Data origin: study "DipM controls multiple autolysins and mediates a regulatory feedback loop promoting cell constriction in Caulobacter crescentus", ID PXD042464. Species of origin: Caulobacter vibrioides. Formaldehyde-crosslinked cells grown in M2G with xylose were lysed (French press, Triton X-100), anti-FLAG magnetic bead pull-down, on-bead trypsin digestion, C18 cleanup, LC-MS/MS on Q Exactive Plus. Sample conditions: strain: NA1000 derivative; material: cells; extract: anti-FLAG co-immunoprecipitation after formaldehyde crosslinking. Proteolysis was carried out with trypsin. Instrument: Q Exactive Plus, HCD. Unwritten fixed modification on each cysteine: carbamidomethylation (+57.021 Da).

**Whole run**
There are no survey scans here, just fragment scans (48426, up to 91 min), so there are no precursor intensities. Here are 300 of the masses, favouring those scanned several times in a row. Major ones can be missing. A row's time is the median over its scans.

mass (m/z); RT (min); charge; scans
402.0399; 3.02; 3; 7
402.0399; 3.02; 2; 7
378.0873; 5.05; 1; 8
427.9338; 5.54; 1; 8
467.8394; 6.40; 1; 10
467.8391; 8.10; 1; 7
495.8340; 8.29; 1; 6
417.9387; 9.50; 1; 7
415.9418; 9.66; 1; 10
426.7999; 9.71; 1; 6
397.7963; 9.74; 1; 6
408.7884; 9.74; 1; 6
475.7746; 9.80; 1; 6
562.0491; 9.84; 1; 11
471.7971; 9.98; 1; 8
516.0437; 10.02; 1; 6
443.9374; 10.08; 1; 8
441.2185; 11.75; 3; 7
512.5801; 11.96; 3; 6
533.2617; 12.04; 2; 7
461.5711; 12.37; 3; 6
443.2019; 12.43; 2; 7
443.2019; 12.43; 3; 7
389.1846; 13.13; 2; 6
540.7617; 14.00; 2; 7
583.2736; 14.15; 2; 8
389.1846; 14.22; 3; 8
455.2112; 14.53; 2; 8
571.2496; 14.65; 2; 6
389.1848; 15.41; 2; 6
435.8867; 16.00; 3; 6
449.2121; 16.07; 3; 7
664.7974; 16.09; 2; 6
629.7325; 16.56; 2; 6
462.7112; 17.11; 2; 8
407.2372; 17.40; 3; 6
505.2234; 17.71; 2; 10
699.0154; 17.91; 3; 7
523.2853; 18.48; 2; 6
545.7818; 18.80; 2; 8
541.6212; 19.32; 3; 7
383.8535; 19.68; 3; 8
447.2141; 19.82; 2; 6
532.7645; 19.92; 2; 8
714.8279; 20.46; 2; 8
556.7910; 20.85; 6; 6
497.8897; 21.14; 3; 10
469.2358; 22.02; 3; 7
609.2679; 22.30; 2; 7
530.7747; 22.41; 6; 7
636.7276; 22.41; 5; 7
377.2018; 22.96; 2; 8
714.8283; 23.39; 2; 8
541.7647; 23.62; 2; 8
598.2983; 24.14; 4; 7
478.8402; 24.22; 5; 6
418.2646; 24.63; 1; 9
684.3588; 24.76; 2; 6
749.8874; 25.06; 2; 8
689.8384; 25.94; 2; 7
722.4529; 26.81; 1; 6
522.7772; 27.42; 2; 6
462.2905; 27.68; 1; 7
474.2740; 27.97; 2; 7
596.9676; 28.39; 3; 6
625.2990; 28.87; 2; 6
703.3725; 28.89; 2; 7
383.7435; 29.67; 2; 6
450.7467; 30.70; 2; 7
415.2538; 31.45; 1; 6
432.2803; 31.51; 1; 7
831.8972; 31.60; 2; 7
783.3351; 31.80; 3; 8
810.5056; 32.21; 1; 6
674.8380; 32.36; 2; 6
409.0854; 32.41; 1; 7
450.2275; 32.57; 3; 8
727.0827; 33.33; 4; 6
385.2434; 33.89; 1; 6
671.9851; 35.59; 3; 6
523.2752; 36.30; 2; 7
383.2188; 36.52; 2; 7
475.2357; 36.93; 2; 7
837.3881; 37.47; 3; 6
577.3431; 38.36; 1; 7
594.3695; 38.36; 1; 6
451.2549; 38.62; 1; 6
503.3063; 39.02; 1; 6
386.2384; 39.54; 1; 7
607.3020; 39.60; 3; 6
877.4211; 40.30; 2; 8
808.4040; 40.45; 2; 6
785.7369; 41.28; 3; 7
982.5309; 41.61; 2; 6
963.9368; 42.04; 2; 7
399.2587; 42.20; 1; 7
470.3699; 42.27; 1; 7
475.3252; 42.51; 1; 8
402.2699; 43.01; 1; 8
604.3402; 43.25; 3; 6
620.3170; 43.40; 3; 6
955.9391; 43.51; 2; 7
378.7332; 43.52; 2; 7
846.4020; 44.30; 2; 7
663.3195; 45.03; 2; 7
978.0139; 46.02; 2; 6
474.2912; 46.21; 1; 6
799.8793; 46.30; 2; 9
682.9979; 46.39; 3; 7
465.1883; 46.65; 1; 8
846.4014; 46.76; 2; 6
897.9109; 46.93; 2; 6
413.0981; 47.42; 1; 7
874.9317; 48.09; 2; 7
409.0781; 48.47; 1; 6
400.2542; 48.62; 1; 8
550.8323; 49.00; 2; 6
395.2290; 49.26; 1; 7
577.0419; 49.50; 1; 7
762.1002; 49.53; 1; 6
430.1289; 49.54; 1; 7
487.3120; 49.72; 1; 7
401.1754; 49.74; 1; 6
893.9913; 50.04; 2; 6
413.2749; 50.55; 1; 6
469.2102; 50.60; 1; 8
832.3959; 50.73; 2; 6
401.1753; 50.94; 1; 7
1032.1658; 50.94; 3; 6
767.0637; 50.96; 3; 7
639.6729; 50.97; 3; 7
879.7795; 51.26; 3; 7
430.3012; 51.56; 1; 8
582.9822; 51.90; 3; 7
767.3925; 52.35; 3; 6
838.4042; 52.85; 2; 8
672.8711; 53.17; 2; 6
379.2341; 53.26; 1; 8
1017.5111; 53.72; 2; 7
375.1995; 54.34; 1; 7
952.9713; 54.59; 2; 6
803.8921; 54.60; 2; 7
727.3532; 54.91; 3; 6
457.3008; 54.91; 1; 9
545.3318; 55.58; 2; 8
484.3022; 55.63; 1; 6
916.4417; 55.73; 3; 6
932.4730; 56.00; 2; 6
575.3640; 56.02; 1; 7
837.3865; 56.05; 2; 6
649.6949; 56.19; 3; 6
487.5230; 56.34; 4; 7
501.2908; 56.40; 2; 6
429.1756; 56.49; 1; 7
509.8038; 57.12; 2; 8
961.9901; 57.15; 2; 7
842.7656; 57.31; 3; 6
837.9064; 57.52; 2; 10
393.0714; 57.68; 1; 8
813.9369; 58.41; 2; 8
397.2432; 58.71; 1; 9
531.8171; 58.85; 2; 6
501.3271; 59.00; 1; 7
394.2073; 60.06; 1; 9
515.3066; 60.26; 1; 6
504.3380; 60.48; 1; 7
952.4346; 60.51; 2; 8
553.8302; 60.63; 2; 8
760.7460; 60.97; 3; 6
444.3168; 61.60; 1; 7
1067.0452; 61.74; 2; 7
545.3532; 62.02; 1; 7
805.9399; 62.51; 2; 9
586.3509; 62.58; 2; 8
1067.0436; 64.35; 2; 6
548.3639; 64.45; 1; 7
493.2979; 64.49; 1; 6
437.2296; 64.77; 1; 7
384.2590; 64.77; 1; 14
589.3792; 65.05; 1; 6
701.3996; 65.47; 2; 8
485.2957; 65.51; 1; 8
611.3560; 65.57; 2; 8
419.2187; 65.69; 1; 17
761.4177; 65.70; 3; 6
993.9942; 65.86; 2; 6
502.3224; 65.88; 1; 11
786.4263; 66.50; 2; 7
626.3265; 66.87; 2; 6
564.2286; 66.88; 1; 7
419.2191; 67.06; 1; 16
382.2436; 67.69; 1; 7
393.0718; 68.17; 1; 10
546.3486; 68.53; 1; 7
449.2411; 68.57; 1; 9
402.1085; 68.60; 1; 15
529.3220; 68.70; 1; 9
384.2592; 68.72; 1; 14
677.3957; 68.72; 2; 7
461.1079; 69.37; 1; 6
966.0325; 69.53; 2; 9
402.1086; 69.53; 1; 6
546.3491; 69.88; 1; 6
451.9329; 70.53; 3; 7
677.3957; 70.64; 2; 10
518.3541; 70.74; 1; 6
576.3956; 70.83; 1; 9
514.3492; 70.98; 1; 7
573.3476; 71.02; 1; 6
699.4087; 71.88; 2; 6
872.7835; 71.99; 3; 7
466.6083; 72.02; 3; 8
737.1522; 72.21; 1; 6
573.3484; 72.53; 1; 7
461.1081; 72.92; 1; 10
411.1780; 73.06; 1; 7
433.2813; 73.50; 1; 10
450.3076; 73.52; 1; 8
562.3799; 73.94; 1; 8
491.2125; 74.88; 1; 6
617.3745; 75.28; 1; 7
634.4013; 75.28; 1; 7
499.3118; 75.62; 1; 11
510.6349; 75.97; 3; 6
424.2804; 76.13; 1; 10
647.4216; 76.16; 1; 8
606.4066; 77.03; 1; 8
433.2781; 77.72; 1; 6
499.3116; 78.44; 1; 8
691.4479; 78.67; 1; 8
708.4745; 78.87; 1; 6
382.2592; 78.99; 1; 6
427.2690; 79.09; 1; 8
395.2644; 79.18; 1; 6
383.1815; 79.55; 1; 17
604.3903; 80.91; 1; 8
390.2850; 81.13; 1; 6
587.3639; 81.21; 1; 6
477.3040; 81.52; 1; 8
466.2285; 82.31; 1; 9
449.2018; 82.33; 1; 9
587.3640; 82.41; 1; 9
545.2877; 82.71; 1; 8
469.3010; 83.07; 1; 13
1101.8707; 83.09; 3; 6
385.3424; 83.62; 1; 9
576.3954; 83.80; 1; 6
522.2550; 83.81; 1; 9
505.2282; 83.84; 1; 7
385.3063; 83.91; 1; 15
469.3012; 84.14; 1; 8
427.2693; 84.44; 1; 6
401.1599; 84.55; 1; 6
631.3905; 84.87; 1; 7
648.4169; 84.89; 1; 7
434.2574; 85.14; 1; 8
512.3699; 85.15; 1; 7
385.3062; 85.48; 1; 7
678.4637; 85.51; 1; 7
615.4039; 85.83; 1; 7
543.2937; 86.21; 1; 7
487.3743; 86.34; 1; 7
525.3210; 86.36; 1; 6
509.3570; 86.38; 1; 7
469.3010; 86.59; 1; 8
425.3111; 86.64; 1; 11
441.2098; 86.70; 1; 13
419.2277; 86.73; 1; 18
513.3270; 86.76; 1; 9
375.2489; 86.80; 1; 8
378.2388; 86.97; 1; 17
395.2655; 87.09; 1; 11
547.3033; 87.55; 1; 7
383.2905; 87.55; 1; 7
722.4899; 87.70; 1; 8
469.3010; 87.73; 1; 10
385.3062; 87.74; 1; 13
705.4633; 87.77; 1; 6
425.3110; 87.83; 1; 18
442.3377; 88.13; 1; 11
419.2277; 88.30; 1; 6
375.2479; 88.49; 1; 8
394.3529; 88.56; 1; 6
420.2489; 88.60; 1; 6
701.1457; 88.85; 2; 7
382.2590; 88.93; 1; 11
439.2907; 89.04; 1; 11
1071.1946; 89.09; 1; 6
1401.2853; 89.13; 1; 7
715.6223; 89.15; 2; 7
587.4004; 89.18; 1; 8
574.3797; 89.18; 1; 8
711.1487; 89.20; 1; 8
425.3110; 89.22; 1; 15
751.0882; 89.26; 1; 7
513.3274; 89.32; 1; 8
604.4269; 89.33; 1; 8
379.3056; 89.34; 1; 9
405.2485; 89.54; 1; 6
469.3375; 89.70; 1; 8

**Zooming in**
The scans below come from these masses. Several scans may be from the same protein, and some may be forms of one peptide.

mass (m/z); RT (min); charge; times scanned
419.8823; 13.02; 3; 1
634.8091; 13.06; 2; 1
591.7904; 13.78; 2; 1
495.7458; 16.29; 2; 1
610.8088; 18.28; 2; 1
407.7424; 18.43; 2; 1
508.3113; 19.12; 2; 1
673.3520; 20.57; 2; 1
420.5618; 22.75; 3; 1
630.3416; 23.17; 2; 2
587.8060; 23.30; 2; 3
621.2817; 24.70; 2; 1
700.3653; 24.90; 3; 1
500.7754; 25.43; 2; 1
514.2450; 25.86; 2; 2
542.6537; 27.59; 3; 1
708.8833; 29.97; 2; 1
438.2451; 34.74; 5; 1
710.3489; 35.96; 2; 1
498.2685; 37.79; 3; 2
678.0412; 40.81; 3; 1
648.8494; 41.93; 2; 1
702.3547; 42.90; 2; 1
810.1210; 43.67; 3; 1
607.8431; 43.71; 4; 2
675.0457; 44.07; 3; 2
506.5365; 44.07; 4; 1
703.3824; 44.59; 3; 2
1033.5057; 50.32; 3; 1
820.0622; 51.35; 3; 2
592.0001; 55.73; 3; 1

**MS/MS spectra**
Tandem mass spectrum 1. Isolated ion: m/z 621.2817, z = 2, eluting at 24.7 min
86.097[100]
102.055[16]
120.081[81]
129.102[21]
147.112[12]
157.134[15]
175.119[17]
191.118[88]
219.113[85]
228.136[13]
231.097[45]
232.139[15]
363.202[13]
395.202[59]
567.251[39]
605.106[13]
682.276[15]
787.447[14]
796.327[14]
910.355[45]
Peak identities: 86.097 L/I immonium, 120.081 F immonium, 175.119 y1, 191.118 a2, 219.113 b2, 232.139 y2, 395.202 y3, 567.251 y5, 682.276 y6, 796.327 y7, 910.355 y8
Putative peptide: AFLNNDGDYGR
Confidence in the match: 99%
Also possible: -
Source protein: Purine nucleoside phosphorylase (CCNA_00523, A0A0H3C4W1)

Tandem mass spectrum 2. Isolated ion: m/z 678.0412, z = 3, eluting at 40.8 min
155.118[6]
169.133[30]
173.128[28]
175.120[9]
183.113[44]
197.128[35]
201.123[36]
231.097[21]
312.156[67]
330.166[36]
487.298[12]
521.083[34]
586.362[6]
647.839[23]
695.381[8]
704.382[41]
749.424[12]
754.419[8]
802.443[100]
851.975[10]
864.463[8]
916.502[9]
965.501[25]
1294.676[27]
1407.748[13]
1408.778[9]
Peak identities: 169.133 VP-CO internal, 173.128 a2, 175.120 y1, 183.113 b2-H2O, 197.128 VP internal, 201.123 b2, 231.097 TE internal, 312.156 b3-H2O, 330.166 b3, 487.298 y4, 586.362 y5, 647.839 y12++, 695.381 y13-H2O++, 704.382 y13++, 749.424 y6, 802.443 y15++, 851.975 y16++, 864.463 y7, 916.502 y17++, 965.501 y8, 1294.676 y12, 1407.748 y13
Putative peptide: VTEVPVLGSGKTDYVAIQR
Confidence in the match: 99%
Also possible: -
Source protein: Acyl-acyl carrier protein synthetase (CCNA_01807, A0A0H3C7G6)

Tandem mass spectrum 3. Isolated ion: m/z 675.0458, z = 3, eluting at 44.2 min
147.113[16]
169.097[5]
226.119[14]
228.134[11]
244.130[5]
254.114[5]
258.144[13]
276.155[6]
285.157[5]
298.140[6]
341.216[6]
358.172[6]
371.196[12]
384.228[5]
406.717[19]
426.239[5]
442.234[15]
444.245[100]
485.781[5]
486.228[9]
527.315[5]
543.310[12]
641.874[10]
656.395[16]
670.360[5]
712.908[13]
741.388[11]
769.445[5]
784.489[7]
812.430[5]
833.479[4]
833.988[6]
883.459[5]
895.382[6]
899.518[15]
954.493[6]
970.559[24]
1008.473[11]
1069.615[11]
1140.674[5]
Peak identities: 147.113 y1, 169.097 PA internal, 244.130 DK internal, 258.144 y2-H2O, 276.155 y2, 285.157 AAAA internal, 298.140 PAE internal, 358.172 b3, 371.196 b7++, 406.717 b8++, 426.239 y4-H2O, 442.234 b9++, 444.245 y4, 485.781 y9++, 486.228 b4, 543.310 y5, 641.874 y13++, 656.395 y6, 670.360 b6, 712.908 y15++, 741.388 b7, 769.445 y16++, 784.489 y7, 812.430 b8, 833.479 y17++, 833.988 y17++ M+1, 883.459 b9, 899.518 y8, 954.493 b10, 970.559 y9, 1069.615 y10, 1140.674 y11
Putative peptide: NDKQLAAAAAVADKLVPAEK
Confidence in the match: 99%
Also possible: -
Source protein: DEAD-box ATP-dependent RNA helicase RhpA (CCNA_00878, A0A0H3C5T6)

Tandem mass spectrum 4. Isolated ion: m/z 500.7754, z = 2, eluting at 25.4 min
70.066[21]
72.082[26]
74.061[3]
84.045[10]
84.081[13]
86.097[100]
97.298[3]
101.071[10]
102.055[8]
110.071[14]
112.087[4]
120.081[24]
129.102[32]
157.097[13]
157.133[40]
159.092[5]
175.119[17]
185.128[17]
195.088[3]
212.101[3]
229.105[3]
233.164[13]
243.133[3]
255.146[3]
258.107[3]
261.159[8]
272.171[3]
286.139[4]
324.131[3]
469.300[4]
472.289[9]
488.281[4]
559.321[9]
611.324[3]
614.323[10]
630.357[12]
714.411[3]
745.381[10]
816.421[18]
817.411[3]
Peak identities: 84.045 E-H2O immonium, 86.097 L/I immonium, 102.055 E immonium, 112.087 R-NH3 immonium, 157.133 a2, 175.119 y1, 185.128 b2, 243.133 LE internal, 258.107 ADA internal, 488.281 y4, 559.321 y5, 630.357 y6, 745.381 y7, 816.421 y8
Putative peptide: ALADAAALER
Confidence in the match: 99%
Also possible: -
Source protein: histidine kinase (CCNA_02409, A0A0H3C903)

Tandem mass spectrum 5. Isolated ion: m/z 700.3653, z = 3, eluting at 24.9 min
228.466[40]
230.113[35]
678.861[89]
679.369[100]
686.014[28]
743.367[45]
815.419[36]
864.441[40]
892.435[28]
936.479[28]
Peak identities: 230.113 TGA internal, 678.861 y12++, 743.367 b7, 815.419 y15++, 936.479 y17++
Putative peptide: AREIASDDRTGAQLLETPR
Confidence in the match: 60%
Also possible: something else (40%)
Source protein: Arginine--tRNA ligase (argS, B8H4W0), if the peptide is right

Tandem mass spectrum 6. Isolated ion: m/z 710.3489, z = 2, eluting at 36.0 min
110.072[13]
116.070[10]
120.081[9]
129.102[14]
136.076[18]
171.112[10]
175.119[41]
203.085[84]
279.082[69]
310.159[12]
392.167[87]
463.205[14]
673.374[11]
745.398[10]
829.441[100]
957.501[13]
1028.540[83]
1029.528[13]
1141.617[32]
Peak identities: 175.119 y1, 279.082 b2, 392.167 b3, 463.205 b4, 829.441 y7, 957.501 y8, 1028.540 y9, 1141.617 y10
Putative peptide: M[Oxidation]MIAQPLEVTDR
Confidence in the match: 70%
Also possible: MM[Oxidation]IAQPLEVTDR (30%)
Source protein: Small ribosomal subunit protein uS9 (rpsI, B8H554)

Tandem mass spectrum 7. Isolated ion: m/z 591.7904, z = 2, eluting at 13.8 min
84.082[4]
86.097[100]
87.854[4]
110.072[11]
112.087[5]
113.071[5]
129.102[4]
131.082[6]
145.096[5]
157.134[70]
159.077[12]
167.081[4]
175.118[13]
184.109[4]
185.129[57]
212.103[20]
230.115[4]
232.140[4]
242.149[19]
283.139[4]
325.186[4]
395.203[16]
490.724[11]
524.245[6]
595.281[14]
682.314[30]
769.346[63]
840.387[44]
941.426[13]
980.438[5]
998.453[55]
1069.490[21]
Peak identities: 86.097 L/I immonium, 112.087 R-NH3 immonium, 131.082 GT-CO internal, 157.134 a2, 159.077 GT internal, 175.118 y1, 185.129 b2, 212.103 AGT-H2O internal, 230.115 AGT internal, 232.140 y2, 242.149 b3, 325.186 b4-H2O, 395.203 y3, 490.724 y10-H2O++, 524.245 y4, 595.281 y5, 682.314 y6, 769.346 y7, 840.387 y8, 941.426 y9, 980.438 y10-H2O, 998.453 y10, 1069.490 y11
Putative peptide: LAGTASSAEYGR
Confidence in the match: 99%
Also possible: -
Source protein: Glycosyltransferase (CCNA_01065, A0A0H3C5G2)

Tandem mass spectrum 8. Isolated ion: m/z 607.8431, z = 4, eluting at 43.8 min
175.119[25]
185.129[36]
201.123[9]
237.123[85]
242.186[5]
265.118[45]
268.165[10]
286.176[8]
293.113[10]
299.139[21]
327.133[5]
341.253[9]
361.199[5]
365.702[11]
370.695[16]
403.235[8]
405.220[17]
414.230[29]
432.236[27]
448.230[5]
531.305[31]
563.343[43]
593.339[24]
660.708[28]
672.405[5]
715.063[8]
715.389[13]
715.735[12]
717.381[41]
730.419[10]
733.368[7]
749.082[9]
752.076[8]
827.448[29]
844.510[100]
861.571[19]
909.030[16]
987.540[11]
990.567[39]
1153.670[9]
Peak identities: 175.119 y1, 185.129 b2, 237.123 TY-CO internal, 242.186 LK internal, 265.118 TY internal, 268.165 b3-H2O, 286.176 b3, 293.113 YE internal, 299.139 YY-CO internal, 327.133 YY internal, 341.253 VLK internal, 365.702 y6++, 405.220 y7-H2O++, 414.230 y7++, 563.343 y15+++, 593.339 y5, 660.708 y17+++, 715.063 y18+++, 752.076 b20+++, 827.448 y7, 844.510 y15++, 909.030 y16++, 990.567 y17++
Putative peptide: ALTYYEPGLRPVLKPHGFLTR
Confidence in the match: 90%
Also possible: -
Source protein: Small ribosomal subunit protein uS9 (rpsI, B8H554)

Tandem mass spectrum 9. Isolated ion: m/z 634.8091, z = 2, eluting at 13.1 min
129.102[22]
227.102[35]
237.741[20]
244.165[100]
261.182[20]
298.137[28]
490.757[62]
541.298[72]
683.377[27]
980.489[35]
Peak identities: 129.102 y1-H2O, 227.102 PE internal, 244.165 y2, 298.137 PEA internal, 490.757 y10++, 541.298 y5, 683.377 y7
Putative peptide: SSNPEAAAPAEPK
Confidence in the match: 90%
Also possible: -
Source protein: Small ribosomal subunit protein uS9 (rpsI, B8H554)

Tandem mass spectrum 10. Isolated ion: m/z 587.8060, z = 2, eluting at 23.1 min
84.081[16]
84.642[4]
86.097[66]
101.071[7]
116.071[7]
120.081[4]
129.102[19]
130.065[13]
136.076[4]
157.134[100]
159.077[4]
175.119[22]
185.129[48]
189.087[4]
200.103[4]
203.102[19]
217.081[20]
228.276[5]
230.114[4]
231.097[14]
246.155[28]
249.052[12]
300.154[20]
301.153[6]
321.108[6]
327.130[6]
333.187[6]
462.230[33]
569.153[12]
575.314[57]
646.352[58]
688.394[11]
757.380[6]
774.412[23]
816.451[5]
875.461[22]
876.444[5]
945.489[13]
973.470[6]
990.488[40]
Peak identities: 86.097 L/I immonium, 101.071 Q immonium, 157.134 a2, 175.119 y1, 185.129 b2, 189.087 DT-CO internal, 200.103 QA internal, 217.081 DT internal, 230.114 TQ internal, 246.155 y2, 300.154 b3, 301.153 TQA internal, 462.230 y4, 575.314 y5, 646.352 y6, 757.380 y7-NH3, 774.412 y7, 875.461 y8, 973.470 y9-NH3, 990.488 y9
Putative peptide: ALDTQAISEAR
Confidence in the match: 99%
Also possible: -
Source protein: Glycosyltransferase (CCNA_01065, A0A0H3C5G2)

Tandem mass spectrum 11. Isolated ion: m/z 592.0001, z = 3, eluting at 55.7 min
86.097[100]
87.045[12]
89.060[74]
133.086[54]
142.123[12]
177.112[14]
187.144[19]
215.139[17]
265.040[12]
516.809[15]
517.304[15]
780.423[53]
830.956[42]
Peak identities: 86.097 L/I immonium, 187.144 a2, 215.139 b2, 516.809 y9++, 780.423 y14++, 830.956 y15++
Putative peptide: ITLADLDRIYPAASVR
Confidence in the match: 60%
Also possible: something else (40%)
Source protein: Arginine--tRNA ligase (argS, B8H4W0), if the peptide is right

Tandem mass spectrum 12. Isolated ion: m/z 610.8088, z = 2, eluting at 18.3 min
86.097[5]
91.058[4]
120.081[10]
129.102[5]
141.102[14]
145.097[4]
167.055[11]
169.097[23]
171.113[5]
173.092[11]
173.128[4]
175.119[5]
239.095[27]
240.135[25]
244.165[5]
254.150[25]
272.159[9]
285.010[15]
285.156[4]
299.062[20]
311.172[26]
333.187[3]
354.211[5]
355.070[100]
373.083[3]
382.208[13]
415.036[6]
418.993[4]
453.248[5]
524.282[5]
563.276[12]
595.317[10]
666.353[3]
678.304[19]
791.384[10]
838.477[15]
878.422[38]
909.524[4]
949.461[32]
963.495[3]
Peak identities: 86.097 L/I immonium, 145.097 a2, 173.092 b2, 175.119 y1, 244.165 a3, 254.150 b3-H2O, 272.159 b3, 333.187 y3, 563.276 y5, 678.304 y6, 791.384 y7, 878.422 y8, 949.461 y9
Putative peptide: ATVASIDTESAR
Confidence in the match: 99%
Also possible: -
Source protein: 3-hydroxybutyryl-CoA dehydratase (CCNA_03613, A0A0H3CC15)

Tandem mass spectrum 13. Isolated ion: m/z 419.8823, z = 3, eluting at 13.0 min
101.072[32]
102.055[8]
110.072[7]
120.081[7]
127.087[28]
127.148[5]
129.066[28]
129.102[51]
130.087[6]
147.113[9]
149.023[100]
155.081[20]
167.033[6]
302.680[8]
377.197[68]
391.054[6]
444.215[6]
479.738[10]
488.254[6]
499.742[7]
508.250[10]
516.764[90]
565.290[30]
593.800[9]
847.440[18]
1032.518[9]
Peak identities: 101.072 a2, 102.055 E immonium, 120.081 F immonium, 127.087 GP-CO internal, 129.066 b2, 129.102 y1-H2O, 130.087 y1-NH3, 147.113 y1, 155.081 GP internal, 302.680 y5++, 377.197 y10+++, 479.738 y8-NH3++, 488.254 y8++, 508.250 y9-NH3++, 516.764 y9++, 565.290 y10++, 593.800 y11++, 847.440 y7, 1032.518 y9
Putative peptide: AGPGQNEFRGPK
Confidence in the match: 99%
Also possible: -
Source protein: DEAD-box ATP-dependent RNA helicase RhpA (CCNA_00878, A0A0H3C5T6)

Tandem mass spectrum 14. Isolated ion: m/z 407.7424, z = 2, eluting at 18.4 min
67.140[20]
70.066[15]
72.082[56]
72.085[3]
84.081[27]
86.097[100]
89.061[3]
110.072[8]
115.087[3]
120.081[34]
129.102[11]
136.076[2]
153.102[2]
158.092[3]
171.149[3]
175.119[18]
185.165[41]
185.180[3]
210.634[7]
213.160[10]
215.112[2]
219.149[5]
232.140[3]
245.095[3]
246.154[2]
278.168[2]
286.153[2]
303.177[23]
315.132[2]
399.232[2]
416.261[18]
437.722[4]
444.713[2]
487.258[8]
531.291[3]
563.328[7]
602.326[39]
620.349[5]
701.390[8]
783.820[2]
Peak identities: 72.082 V immonium, 86.097 L/I immonium, 158.092 y1-NH3, 175.119 y1, 185.165 a2, 213.160 b2, 286.153 y2-NH3, 303.177 y2, 399.232 p-NH3++, 531.291 y4, 602.326 y5
Putative peptide: VLAIDQR
Confidence in the match: 80%
Also possible: VLADIQR (10%); something else (10%)
Source protein: Alpha/beta hydrolase superfamily protein (CCNA_00360, A0A0H3C6M5), if the peptide is right

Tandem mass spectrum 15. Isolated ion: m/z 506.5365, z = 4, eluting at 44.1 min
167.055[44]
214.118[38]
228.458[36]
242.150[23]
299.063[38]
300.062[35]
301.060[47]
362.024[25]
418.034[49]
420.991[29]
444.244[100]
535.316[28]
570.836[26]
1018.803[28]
Peak identities: 214.118 AAA internal, 242.150 AAV internal, 444.244 y4, 535.316 y10++, 570.836 y11++
Putative peptide: NDKQLAAAAAVADKLVPAEK
Confidence in the match: 60%
Also possible: something else (40%)
Source protein: DEAD-box ATP-dependent RNA helicase RhpA (CCNA_00878, A0A0H3C5T6), if the peptide is right

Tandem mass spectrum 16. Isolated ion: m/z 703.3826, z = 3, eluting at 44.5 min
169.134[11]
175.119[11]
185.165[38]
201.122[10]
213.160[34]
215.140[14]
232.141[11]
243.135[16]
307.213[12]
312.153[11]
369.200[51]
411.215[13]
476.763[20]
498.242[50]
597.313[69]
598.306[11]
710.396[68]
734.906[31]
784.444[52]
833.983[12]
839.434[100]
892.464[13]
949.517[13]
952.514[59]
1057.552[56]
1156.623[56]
Peak identities: 175.119 y1, 185.165 VI-CO internal, 213.160 VI internal, 215.140 IT internal, 232.141 y2, 243.135 LE internal, 307.213 b3-H2O, 369.200 y3, 411.215 y7-H2O++, 476.763 y8++, 498.242 y4, 597.313 y5, 710.396 y6, 839.434 y7, 892.464 y17++, 952.514 y8, 1057.552 b11, 1156.623 b12
Putative peptide: KPVITTTDSGGVLELVEHGR
Confidence in the match: 99%
Also possible: -
Source protein: Glycosyltransferase (CCNA_01065, A0A0H3C5G2)

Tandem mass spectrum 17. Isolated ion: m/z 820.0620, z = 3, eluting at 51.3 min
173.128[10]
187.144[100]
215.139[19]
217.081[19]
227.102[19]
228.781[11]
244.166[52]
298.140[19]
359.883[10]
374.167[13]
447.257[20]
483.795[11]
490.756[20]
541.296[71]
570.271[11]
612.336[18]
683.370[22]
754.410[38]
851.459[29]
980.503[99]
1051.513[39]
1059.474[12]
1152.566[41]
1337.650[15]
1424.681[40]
Against scan 9, the neutral mass is about 1189.56 Da heavier. Shared peaks include that scan's y2, y5, y7 and y10++.
Peak identities: 217.081 b2, 227.102 PE internal, 244.166 y2, 298.140 PEA internal, 490.756 y10++, 541.296 y5, 612.336 y6, 683.370 y7, 754.410 y8, 980.503 y10, 1059.474 b11-H2O
Putative peptide: TDAQGFDALASLSSNPEAAAPAEPK
Confidence in the match: 90%
Also possible: -
Source protein: Small ribosomal subunit protein uS9 (rpsI, B8H554)

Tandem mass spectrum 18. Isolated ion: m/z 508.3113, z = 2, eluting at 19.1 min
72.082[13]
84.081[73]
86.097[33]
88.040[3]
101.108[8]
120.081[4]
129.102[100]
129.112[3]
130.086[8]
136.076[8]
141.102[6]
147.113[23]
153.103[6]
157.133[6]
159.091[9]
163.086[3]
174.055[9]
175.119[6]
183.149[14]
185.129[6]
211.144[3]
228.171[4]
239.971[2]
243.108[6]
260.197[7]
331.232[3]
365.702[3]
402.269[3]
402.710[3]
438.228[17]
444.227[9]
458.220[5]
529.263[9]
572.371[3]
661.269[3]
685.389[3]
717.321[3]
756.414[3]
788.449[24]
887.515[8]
Peak identities: 72.082 V immonium, 84.081 K-NH3 immonium, 86.097 L/I immonium, 88.040 D immonium, 101.108 a1, 129.102 y1-H2O, 130.086 y1-NH3, 147.113 y1, 211.144 b2-NH3, 228.171 b2, 260.197 y2, 331.232 y3, 402.269 y4, 572.371 y6, 685.389 b7, 756.414 b8, 788.449 y8, 887.515 y9
Putative peptide: KVTDAVAAIK
Confidence in the match: 99%
Also possible: -
Source protein: GDP-mannose 4,6-dehydratase (gmd, H7C7I0)

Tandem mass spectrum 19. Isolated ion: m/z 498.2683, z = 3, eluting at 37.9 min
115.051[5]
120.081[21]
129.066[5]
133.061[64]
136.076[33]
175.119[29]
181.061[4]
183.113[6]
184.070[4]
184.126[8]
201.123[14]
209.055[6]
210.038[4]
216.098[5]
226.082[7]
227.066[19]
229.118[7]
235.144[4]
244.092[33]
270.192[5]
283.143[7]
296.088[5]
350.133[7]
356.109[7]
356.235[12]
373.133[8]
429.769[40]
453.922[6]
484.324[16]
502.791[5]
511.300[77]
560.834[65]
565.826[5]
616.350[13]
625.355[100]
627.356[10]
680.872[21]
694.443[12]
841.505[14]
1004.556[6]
Peak identities: 120.081 F immonium, 136.076 Y immonium, 175.119 y1, 201.123 EV-CO internal, 216.098 a2, 226.082 b2-H2O, 227.066 b2-NH3, 229.118 EV internal, 244.092 b2, 270.192 y2-H2O, 356.109 b3-NH3, 356.235 y6++, 373.133 b3, 429.769 y7++, 484.324 y4, 502.791 y8-NH3++, 511.300 y8++, 560.834 y9++, 616.350 y10-H2O++, 625.355 y10++, 680.872 y11-NH3++, 841.505 y7-NH3
Putative peptide: DQEVYFARPVLR
Confidence in the match: 99%
Also possible: -
Source protein: Small ribosomal subunit protein uS9 (rpsI, B8H554)

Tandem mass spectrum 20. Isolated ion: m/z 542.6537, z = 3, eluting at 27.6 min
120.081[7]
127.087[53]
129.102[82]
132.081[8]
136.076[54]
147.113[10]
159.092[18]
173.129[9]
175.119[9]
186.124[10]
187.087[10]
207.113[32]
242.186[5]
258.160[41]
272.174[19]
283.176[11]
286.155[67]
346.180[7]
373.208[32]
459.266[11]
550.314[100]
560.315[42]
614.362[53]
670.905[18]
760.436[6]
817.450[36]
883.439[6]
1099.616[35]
Peak identities: 159.092 W immonium, 175.119 y1, 186.124 GK internal, 242.186 IK internal, 258.160 a2, 283.176 KPG internal, 286.155 b2, 346.180 y3, 459.266 y4, 550.314 y11++, 560.315 y5, 614.362 y12++, 670.905 y13++, 760.436 y7, 817.450 y8, 1099.616 y11
Putative peptide: VWIKPGKGSITINGR
Confidence in the match: 99%
Also possible: -
Source protein: Small ribosomal subunit protein uS9 (rpsI, B8H554)

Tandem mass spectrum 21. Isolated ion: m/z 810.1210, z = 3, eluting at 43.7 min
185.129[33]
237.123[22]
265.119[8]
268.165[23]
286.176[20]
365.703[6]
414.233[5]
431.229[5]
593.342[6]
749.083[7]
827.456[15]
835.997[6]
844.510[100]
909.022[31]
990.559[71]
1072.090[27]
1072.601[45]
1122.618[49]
Same neutral mass as scan 8, in a different charge state and at about the same time. The peaks in common include scan 8's b3, y5, y6++, y7, y7++, y15++, y16++ and y17++.
Peak identities: 185.129 b2, 237.123 TY-CO internal, 265.119 TY internal, 268.165 b3-H2O, 286.176 b3, 365.703 y6++, 414.233 y7++, 431.229 b4-H2O, 593.342 y5, 827.456 y7, 835.997 y15-NH3++, 844.510 y15++, 909.022 y16++, 990.559 y17++, 1072.090 y18++, 1122.618 y19++
Putative peptide: ALTYYEPGLRPVLKPHGFLTR
Confidence in the match: 90%
Also possible: -
Source protein: Small ribosomal subunit protein uS9 (rpsI, B8H554)

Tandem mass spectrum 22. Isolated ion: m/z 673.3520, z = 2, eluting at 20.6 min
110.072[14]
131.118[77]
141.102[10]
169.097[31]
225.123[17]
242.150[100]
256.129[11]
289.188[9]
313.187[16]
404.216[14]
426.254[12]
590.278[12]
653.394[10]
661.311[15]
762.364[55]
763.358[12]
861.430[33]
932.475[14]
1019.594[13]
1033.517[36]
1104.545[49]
Peak identities: 225.123 b2-NH3, 242.150 b2, 289.188 y3, 313.187 b3, 404.216 y4, 590.278 y6, 661.311 y7, 762.364 y8, 861.430 y9, 932.475 y10, 1033.517 y11, 1104.545 y12
Putative peptide: LQATAVTAADDAAK
Confidence in the match: 99%
Also possible: -
Source protein: ABC transporter permease (CCNA_01587, A0A0H3C8G6)

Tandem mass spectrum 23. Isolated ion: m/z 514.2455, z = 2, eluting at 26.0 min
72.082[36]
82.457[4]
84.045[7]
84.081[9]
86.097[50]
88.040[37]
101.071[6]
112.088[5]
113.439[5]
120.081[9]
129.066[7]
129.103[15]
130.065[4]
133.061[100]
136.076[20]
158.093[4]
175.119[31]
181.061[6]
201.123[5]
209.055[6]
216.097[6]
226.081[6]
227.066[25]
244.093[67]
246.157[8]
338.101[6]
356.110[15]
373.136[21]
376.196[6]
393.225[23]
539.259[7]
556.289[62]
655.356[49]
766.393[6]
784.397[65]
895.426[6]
Compared with scan 19, the neutral mass is about 465.31 Da lighter. Shared peaks include that scan's b2, b3 and y1.
Peak identities: 72.082 V immonium, 84.045 E-H2O immonium, 88.040 a1, 101.071 Q immonium, 112.088 R-NH3 immonium, 120.081 F immonium, 136.076 Y immonium, 158.093 y1-NH3, 175.119 y1, 216.097 a2, 226.081 b2-H2O, 227.066 b2-NH3, 244.093 b2, 246.157 y2, 356.110 b3-NH3, 373.136 b3, 376.196 y3-NH3, 393.225 y3, 539.259 y4-NH3, 556.289 y4, 655.356 y5, 766.393 y6-H2O, 784.397 y6, 895.426 y7-NH3
Putative peptide: DQEVYFAR
Confidence in the match: 99%
Also possible: -
Source protein: Small ribosomal subunit protein uS9 (rpsI, B8H554)

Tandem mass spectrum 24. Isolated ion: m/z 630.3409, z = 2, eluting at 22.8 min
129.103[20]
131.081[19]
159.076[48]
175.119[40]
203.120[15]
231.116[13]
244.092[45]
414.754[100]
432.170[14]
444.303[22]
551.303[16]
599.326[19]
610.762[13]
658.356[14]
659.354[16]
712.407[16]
Peak identities: 131.081 a2, 159.076 b2, 175.119 y1, 414.754 y7++, 432.170 b5, 444.303 y3, 551.303 y10++, 599.326 y5-NH3, 712.407 y6-NH3
Putative peptide: SASADVIGDRLR
Confidence in the match: 90%
Also possible: -
Source protein: GDP-mannose 4,6-dehydratase (gmd, H7C7I0)

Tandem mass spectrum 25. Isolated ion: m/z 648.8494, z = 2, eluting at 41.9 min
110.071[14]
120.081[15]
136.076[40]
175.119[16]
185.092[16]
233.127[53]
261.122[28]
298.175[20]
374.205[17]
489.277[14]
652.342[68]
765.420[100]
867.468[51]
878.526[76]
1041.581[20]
Peak identities: 136.076 Y immonium, 175.119 y1, 233.127 PY-CO internal, 261.122 PY internal, 374.205 y6-H2O++, 489.277 y4, 652.342 y5, 765.420 y6, 878.526 y7, 1041.581 y8
Putative peptide: TGPYLLYQSVR
Confidence in the match: 99%
Also possible: -
Source protein: Arginine--tRNA ligase (argS, B8H4W0)

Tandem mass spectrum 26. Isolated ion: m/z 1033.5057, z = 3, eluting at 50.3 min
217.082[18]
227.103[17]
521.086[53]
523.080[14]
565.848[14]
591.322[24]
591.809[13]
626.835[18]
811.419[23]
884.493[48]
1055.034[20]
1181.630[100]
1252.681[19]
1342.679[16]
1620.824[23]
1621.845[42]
Against scan 17, the neutral mass is about 640.33 Da heavier. Recurring here: that scan's b2. Shifted by that mass: scan 17's y2 to 884.493 (y8 here), y5 to 1181.630 (y11 here), y6 to 1252.681 (y12 here), y10 to 1620.824 (y16 here).
Peak identities: 217.082 b2, 227.103 PE internal, 591.322 y11++, 626.835 y12++, 884.493 y8, 1055.034 y21++, 1181.630 y11, 1252.681 y12, 1620.824 y16
Putative peptide: TDAQGFDALASLSSNPEAAAPAEPKIDAQGR
Confidence in the match: 60%
Also possible: something else (40%)
Source protein: Small ribosomal subunit protein uS9 (rpsI, B8H554), if the peptide is right

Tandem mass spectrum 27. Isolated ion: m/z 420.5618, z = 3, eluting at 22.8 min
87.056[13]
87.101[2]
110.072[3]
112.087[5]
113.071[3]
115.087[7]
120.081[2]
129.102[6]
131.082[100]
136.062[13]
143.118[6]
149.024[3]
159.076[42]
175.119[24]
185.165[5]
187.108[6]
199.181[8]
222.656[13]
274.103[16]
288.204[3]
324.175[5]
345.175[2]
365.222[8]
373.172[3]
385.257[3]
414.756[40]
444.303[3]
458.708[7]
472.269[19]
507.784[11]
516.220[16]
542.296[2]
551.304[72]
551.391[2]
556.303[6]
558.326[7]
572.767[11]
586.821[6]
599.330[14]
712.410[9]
The same neutral mass as scan 24, in a different charge state and at about the same time. The peaks in common include scan 24's b2, y1, y3, y7++ and y10++.
Peak identities: 112.087 R-NH3 immonium, 131.082 a2, 159.076 b2, 175.119 y1, 222.656 y3++, 274.103 SAD internal, 288.204 y2, 365.222 y6++, 373.172 SADV internal, 414.756 y7++, 444.303 y3, 472.269 y8++, 507.784 y9++, 551.304 y10++, 586.821 y11++, 599.330 y5-NH3, 712.410 y6-NH3
Putative peptide: SASADVIGDRLR
Confidence in the match: 99%
Also possible: -
Source protein: GDP-mannose 4,6-dehydratase (gmd, H7C7I0)

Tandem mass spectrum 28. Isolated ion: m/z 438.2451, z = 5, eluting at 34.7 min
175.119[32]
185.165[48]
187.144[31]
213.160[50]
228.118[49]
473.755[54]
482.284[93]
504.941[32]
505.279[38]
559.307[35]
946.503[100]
Peak identities: 175.119 y1, 185.165 a2, 213.160 b2, 473.755 y8++, 482.284 y4, 504.941 y14+++, 505.279 y14+++ M+1, 946.503 y8
Putative peptide: VLIDYAGPNVAKPMHVGHLR
Confidence in the match: 90%
Also possible: -
Source protein: Arginine--tRNA ligase (argS, B8H4W0)

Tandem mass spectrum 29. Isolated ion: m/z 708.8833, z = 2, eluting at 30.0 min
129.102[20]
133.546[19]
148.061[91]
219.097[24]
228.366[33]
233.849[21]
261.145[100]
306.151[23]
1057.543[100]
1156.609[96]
Relative to scan 16, the neutral mass is about 691.37 Da lighter. The peaks in common include that scan's b11 and b12. Moved by the same mass: scan 16's y7 to 148.061 (y1 here), y8 to 261.145 (y2 here).
Peak identities: 148.061 y1, 261.145 y2, 1057.543 b11, 1156.609 b12
Putative peptide: KPVITTTDSGGVLE
Confidence in the match: 60%
Also possible: something else (40%)
Source protein: Glycosyltransferase (CCNA_01065, A0A0H3C5G2), if the peptide is right

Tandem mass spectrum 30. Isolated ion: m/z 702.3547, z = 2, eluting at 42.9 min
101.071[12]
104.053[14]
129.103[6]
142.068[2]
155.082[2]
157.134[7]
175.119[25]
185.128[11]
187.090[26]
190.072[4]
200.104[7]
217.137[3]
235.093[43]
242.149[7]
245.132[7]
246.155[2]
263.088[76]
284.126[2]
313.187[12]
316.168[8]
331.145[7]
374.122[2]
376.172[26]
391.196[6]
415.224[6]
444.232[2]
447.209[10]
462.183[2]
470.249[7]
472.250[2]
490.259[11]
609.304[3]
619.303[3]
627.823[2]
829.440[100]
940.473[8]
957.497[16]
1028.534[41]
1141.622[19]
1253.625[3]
Peak identities: 101.071 Q immonium, 104.053 M immonium, 157.134 IA-CO internal, 175.119 y1, 185.128 IA internal, 200.104 AQ internal, 217.137 MI-CO internal, 235.093 a2, 245.132 MI internal, 263.088 b2, 313.187 IAQ internal, 316.168 MIA internal, 376.172 b3, 391.196 y3, 415.224 y7++, 447.209 b4, 470.249 y8-H2O++, 472.250 y4-H2O, 490.259 y4, 619.303 y5, 627.823 y11-H2O++, 829.440 y7, 940.473 y8-NH3, 957.497 y8, 1028.534 y9, 1141.622 y10
Putative peptide: MMIAQPLEVTDR
Confidence in the match: 99%
Also possible: -
Source protein: Small ribosomal subunit protein uS9 (rpsI, B8H554)

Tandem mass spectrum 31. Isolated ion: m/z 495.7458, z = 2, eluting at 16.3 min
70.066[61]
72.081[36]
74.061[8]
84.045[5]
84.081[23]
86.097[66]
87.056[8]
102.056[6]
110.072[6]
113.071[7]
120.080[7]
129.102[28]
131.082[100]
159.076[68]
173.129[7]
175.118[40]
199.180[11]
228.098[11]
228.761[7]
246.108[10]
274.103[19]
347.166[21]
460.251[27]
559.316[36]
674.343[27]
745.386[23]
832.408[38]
Peak identities: 72.081 V immonium, 86.097 L/I immonium, 131.082 a2, 159.076 b2, 175.118 y1, 228.098 b3-H2O, 246.108 b3, 274.103 SAD internal, 347.166 y3, 460.251 y4, 559.316 y5, 674.343 y6, 745.386 y7, 832.408 y8
Putative peptide: SASADVIGDR
Confidence in the match: 99%
Also possible: -
Source protein: GDP-mannose 4,6-dehydratase (gmd, H7C7I0)

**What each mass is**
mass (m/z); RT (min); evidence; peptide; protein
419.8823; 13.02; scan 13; AGPGQNEFRGPK; DEAD-box ATP-dependent RNA helicase RhpA (A0A0H3C5T6)
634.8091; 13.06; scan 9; SSNPEAAAPAEPK; rpsI
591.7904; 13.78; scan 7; LAGTASSAEYGR; Glycosyltransferase (A0A0H3C5G2)
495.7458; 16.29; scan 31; SASADVIGDR; gmd
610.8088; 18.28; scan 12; ATVASIDTESAR; 3-hydroxybutyryl-CoA dehydratase (A0A0H3CC15)
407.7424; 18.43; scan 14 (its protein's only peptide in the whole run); VLAIDQR (uncertain); Alpha/beta hydrolase superfamily protein (A0A0H3C6M5), if the peptide is right (rests on one peptide)
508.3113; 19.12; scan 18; KVTDAVAAIK; gmd
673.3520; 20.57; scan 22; LQATAVTAADDAAK; ABC transporter permease (A0A0H3C8G6)
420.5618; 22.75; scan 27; SASADVIGDRLR; gmd
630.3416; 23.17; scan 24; SASADVIGDRLR; gmd
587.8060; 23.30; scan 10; ALDTQAISEAR; Glycosyltransferase (A0A0H3C5G2)
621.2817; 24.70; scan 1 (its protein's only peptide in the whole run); AFLNNDGDYGR; Purine nucleoside phosphorylase (A0A0H3C4W1) (rests on one peptide)
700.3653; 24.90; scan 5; AREIASDDRTGAQLLETPR (uncertain); argS, if the peptide is right
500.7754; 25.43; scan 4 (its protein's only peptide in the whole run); ALADAAALER; histidine kinase (A0A0H3C903) (rests on one peptide)
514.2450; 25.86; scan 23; DQEVYFAR; rpsI
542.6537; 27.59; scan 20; VWIKPGKGSITINGR; rpsI
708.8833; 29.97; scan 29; KPVITTTDSGGVLE (uncertain); Glycosyltransferase (A0A0H3C5G2), if the peptide is right
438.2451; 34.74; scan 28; VLIDYAGPNVAKPMHVGHLR; argS
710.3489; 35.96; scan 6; M[Oxidation]MIAQPLEVTDR (site uncertain); rpsI
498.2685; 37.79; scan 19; DQEVYFARPVLR; rpsI
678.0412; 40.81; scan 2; VTEVPVLGSGKTDYVAIQR; Acyl-acyl carrier protein synthetase (A0A0H3C7G6)
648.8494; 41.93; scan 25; TGPYLLYQSVR; argS
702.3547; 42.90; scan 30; MMIAQPLEVTDR; rpsI
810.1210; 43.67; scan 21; ALTYYEPGLRPVLKPHGFLTR; rpsI
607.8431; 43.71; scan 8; ALTYYEPGLRPVLKPHGFLTR; rpsI
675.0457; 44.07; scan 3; NDKQLAAAAAVADKLVPAEK; DEAD-box ATP-dependent RNA helicase RhpA (A0A0H3C5T6)
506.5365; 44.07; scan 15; NDKQLAAAAAVADKLVPAEK (uncertain); DEAD-box ATP-dependent RNA helicase RhpA (A0A0H3C5T6), if the peptide is right
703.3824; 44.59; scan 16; KPVITTTDSGGVLELVEHGR; Glycosyltransferase (A0A0H3C5G2)
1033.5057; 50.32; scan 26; TDAQGFDALASLSSNPEAAAPAEPKIDAQGR (uncertain); rpsI, if the peptide is right
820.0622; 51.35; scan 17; TDAQGFDALASLSSNPEAAAPAEPK; rpsI
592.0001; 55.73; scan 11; ITLADLDRIYPAASVR (uncertain); argS, if the peptide is right

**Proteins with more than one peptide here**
- Scans 3 and 13: 2 peptides of DEAD-box ATP-dependent RNA helicase RhpA (CCNA_00878, A0A0H3C5T6). These scans cover residues 375-394 and 451-462 of its 476 residues. Scan 15 may belong here too.
- Scans 6, 8, 9, 17, 19, 20, 21, 23 and 30: 7 peptides of Small ribosomal subunit protein uS9 (rpsI, B8H554). These scans cover residues 2-26, 46-84 and 113-133 of its 157 residues. Scan 26 may belong here too.
- Scans 7, 10 and 16: 3 peptides of Glycosyltransferase (CCNA_01065, A0A0H3C5G2). These scans cover residues 120-130, 203-214 and 273-292 of its 345 residues. Scan 29 may belong here too.
- Scans 18, 24, 27 and 31: 3 peptides of GDP-mannose 4,6-dehydratase (gmd, H7C7I0). These scans cover residues 36-47 and 195-204 of its 325 residues.
- Scans 25 and 28: 2 peptides of Arginine--tRNA ligase (argS, B8H4W0). These scans cover residues 116-135 and 481-491 of its 600 residues. Scans 5 and 11 may belong here too.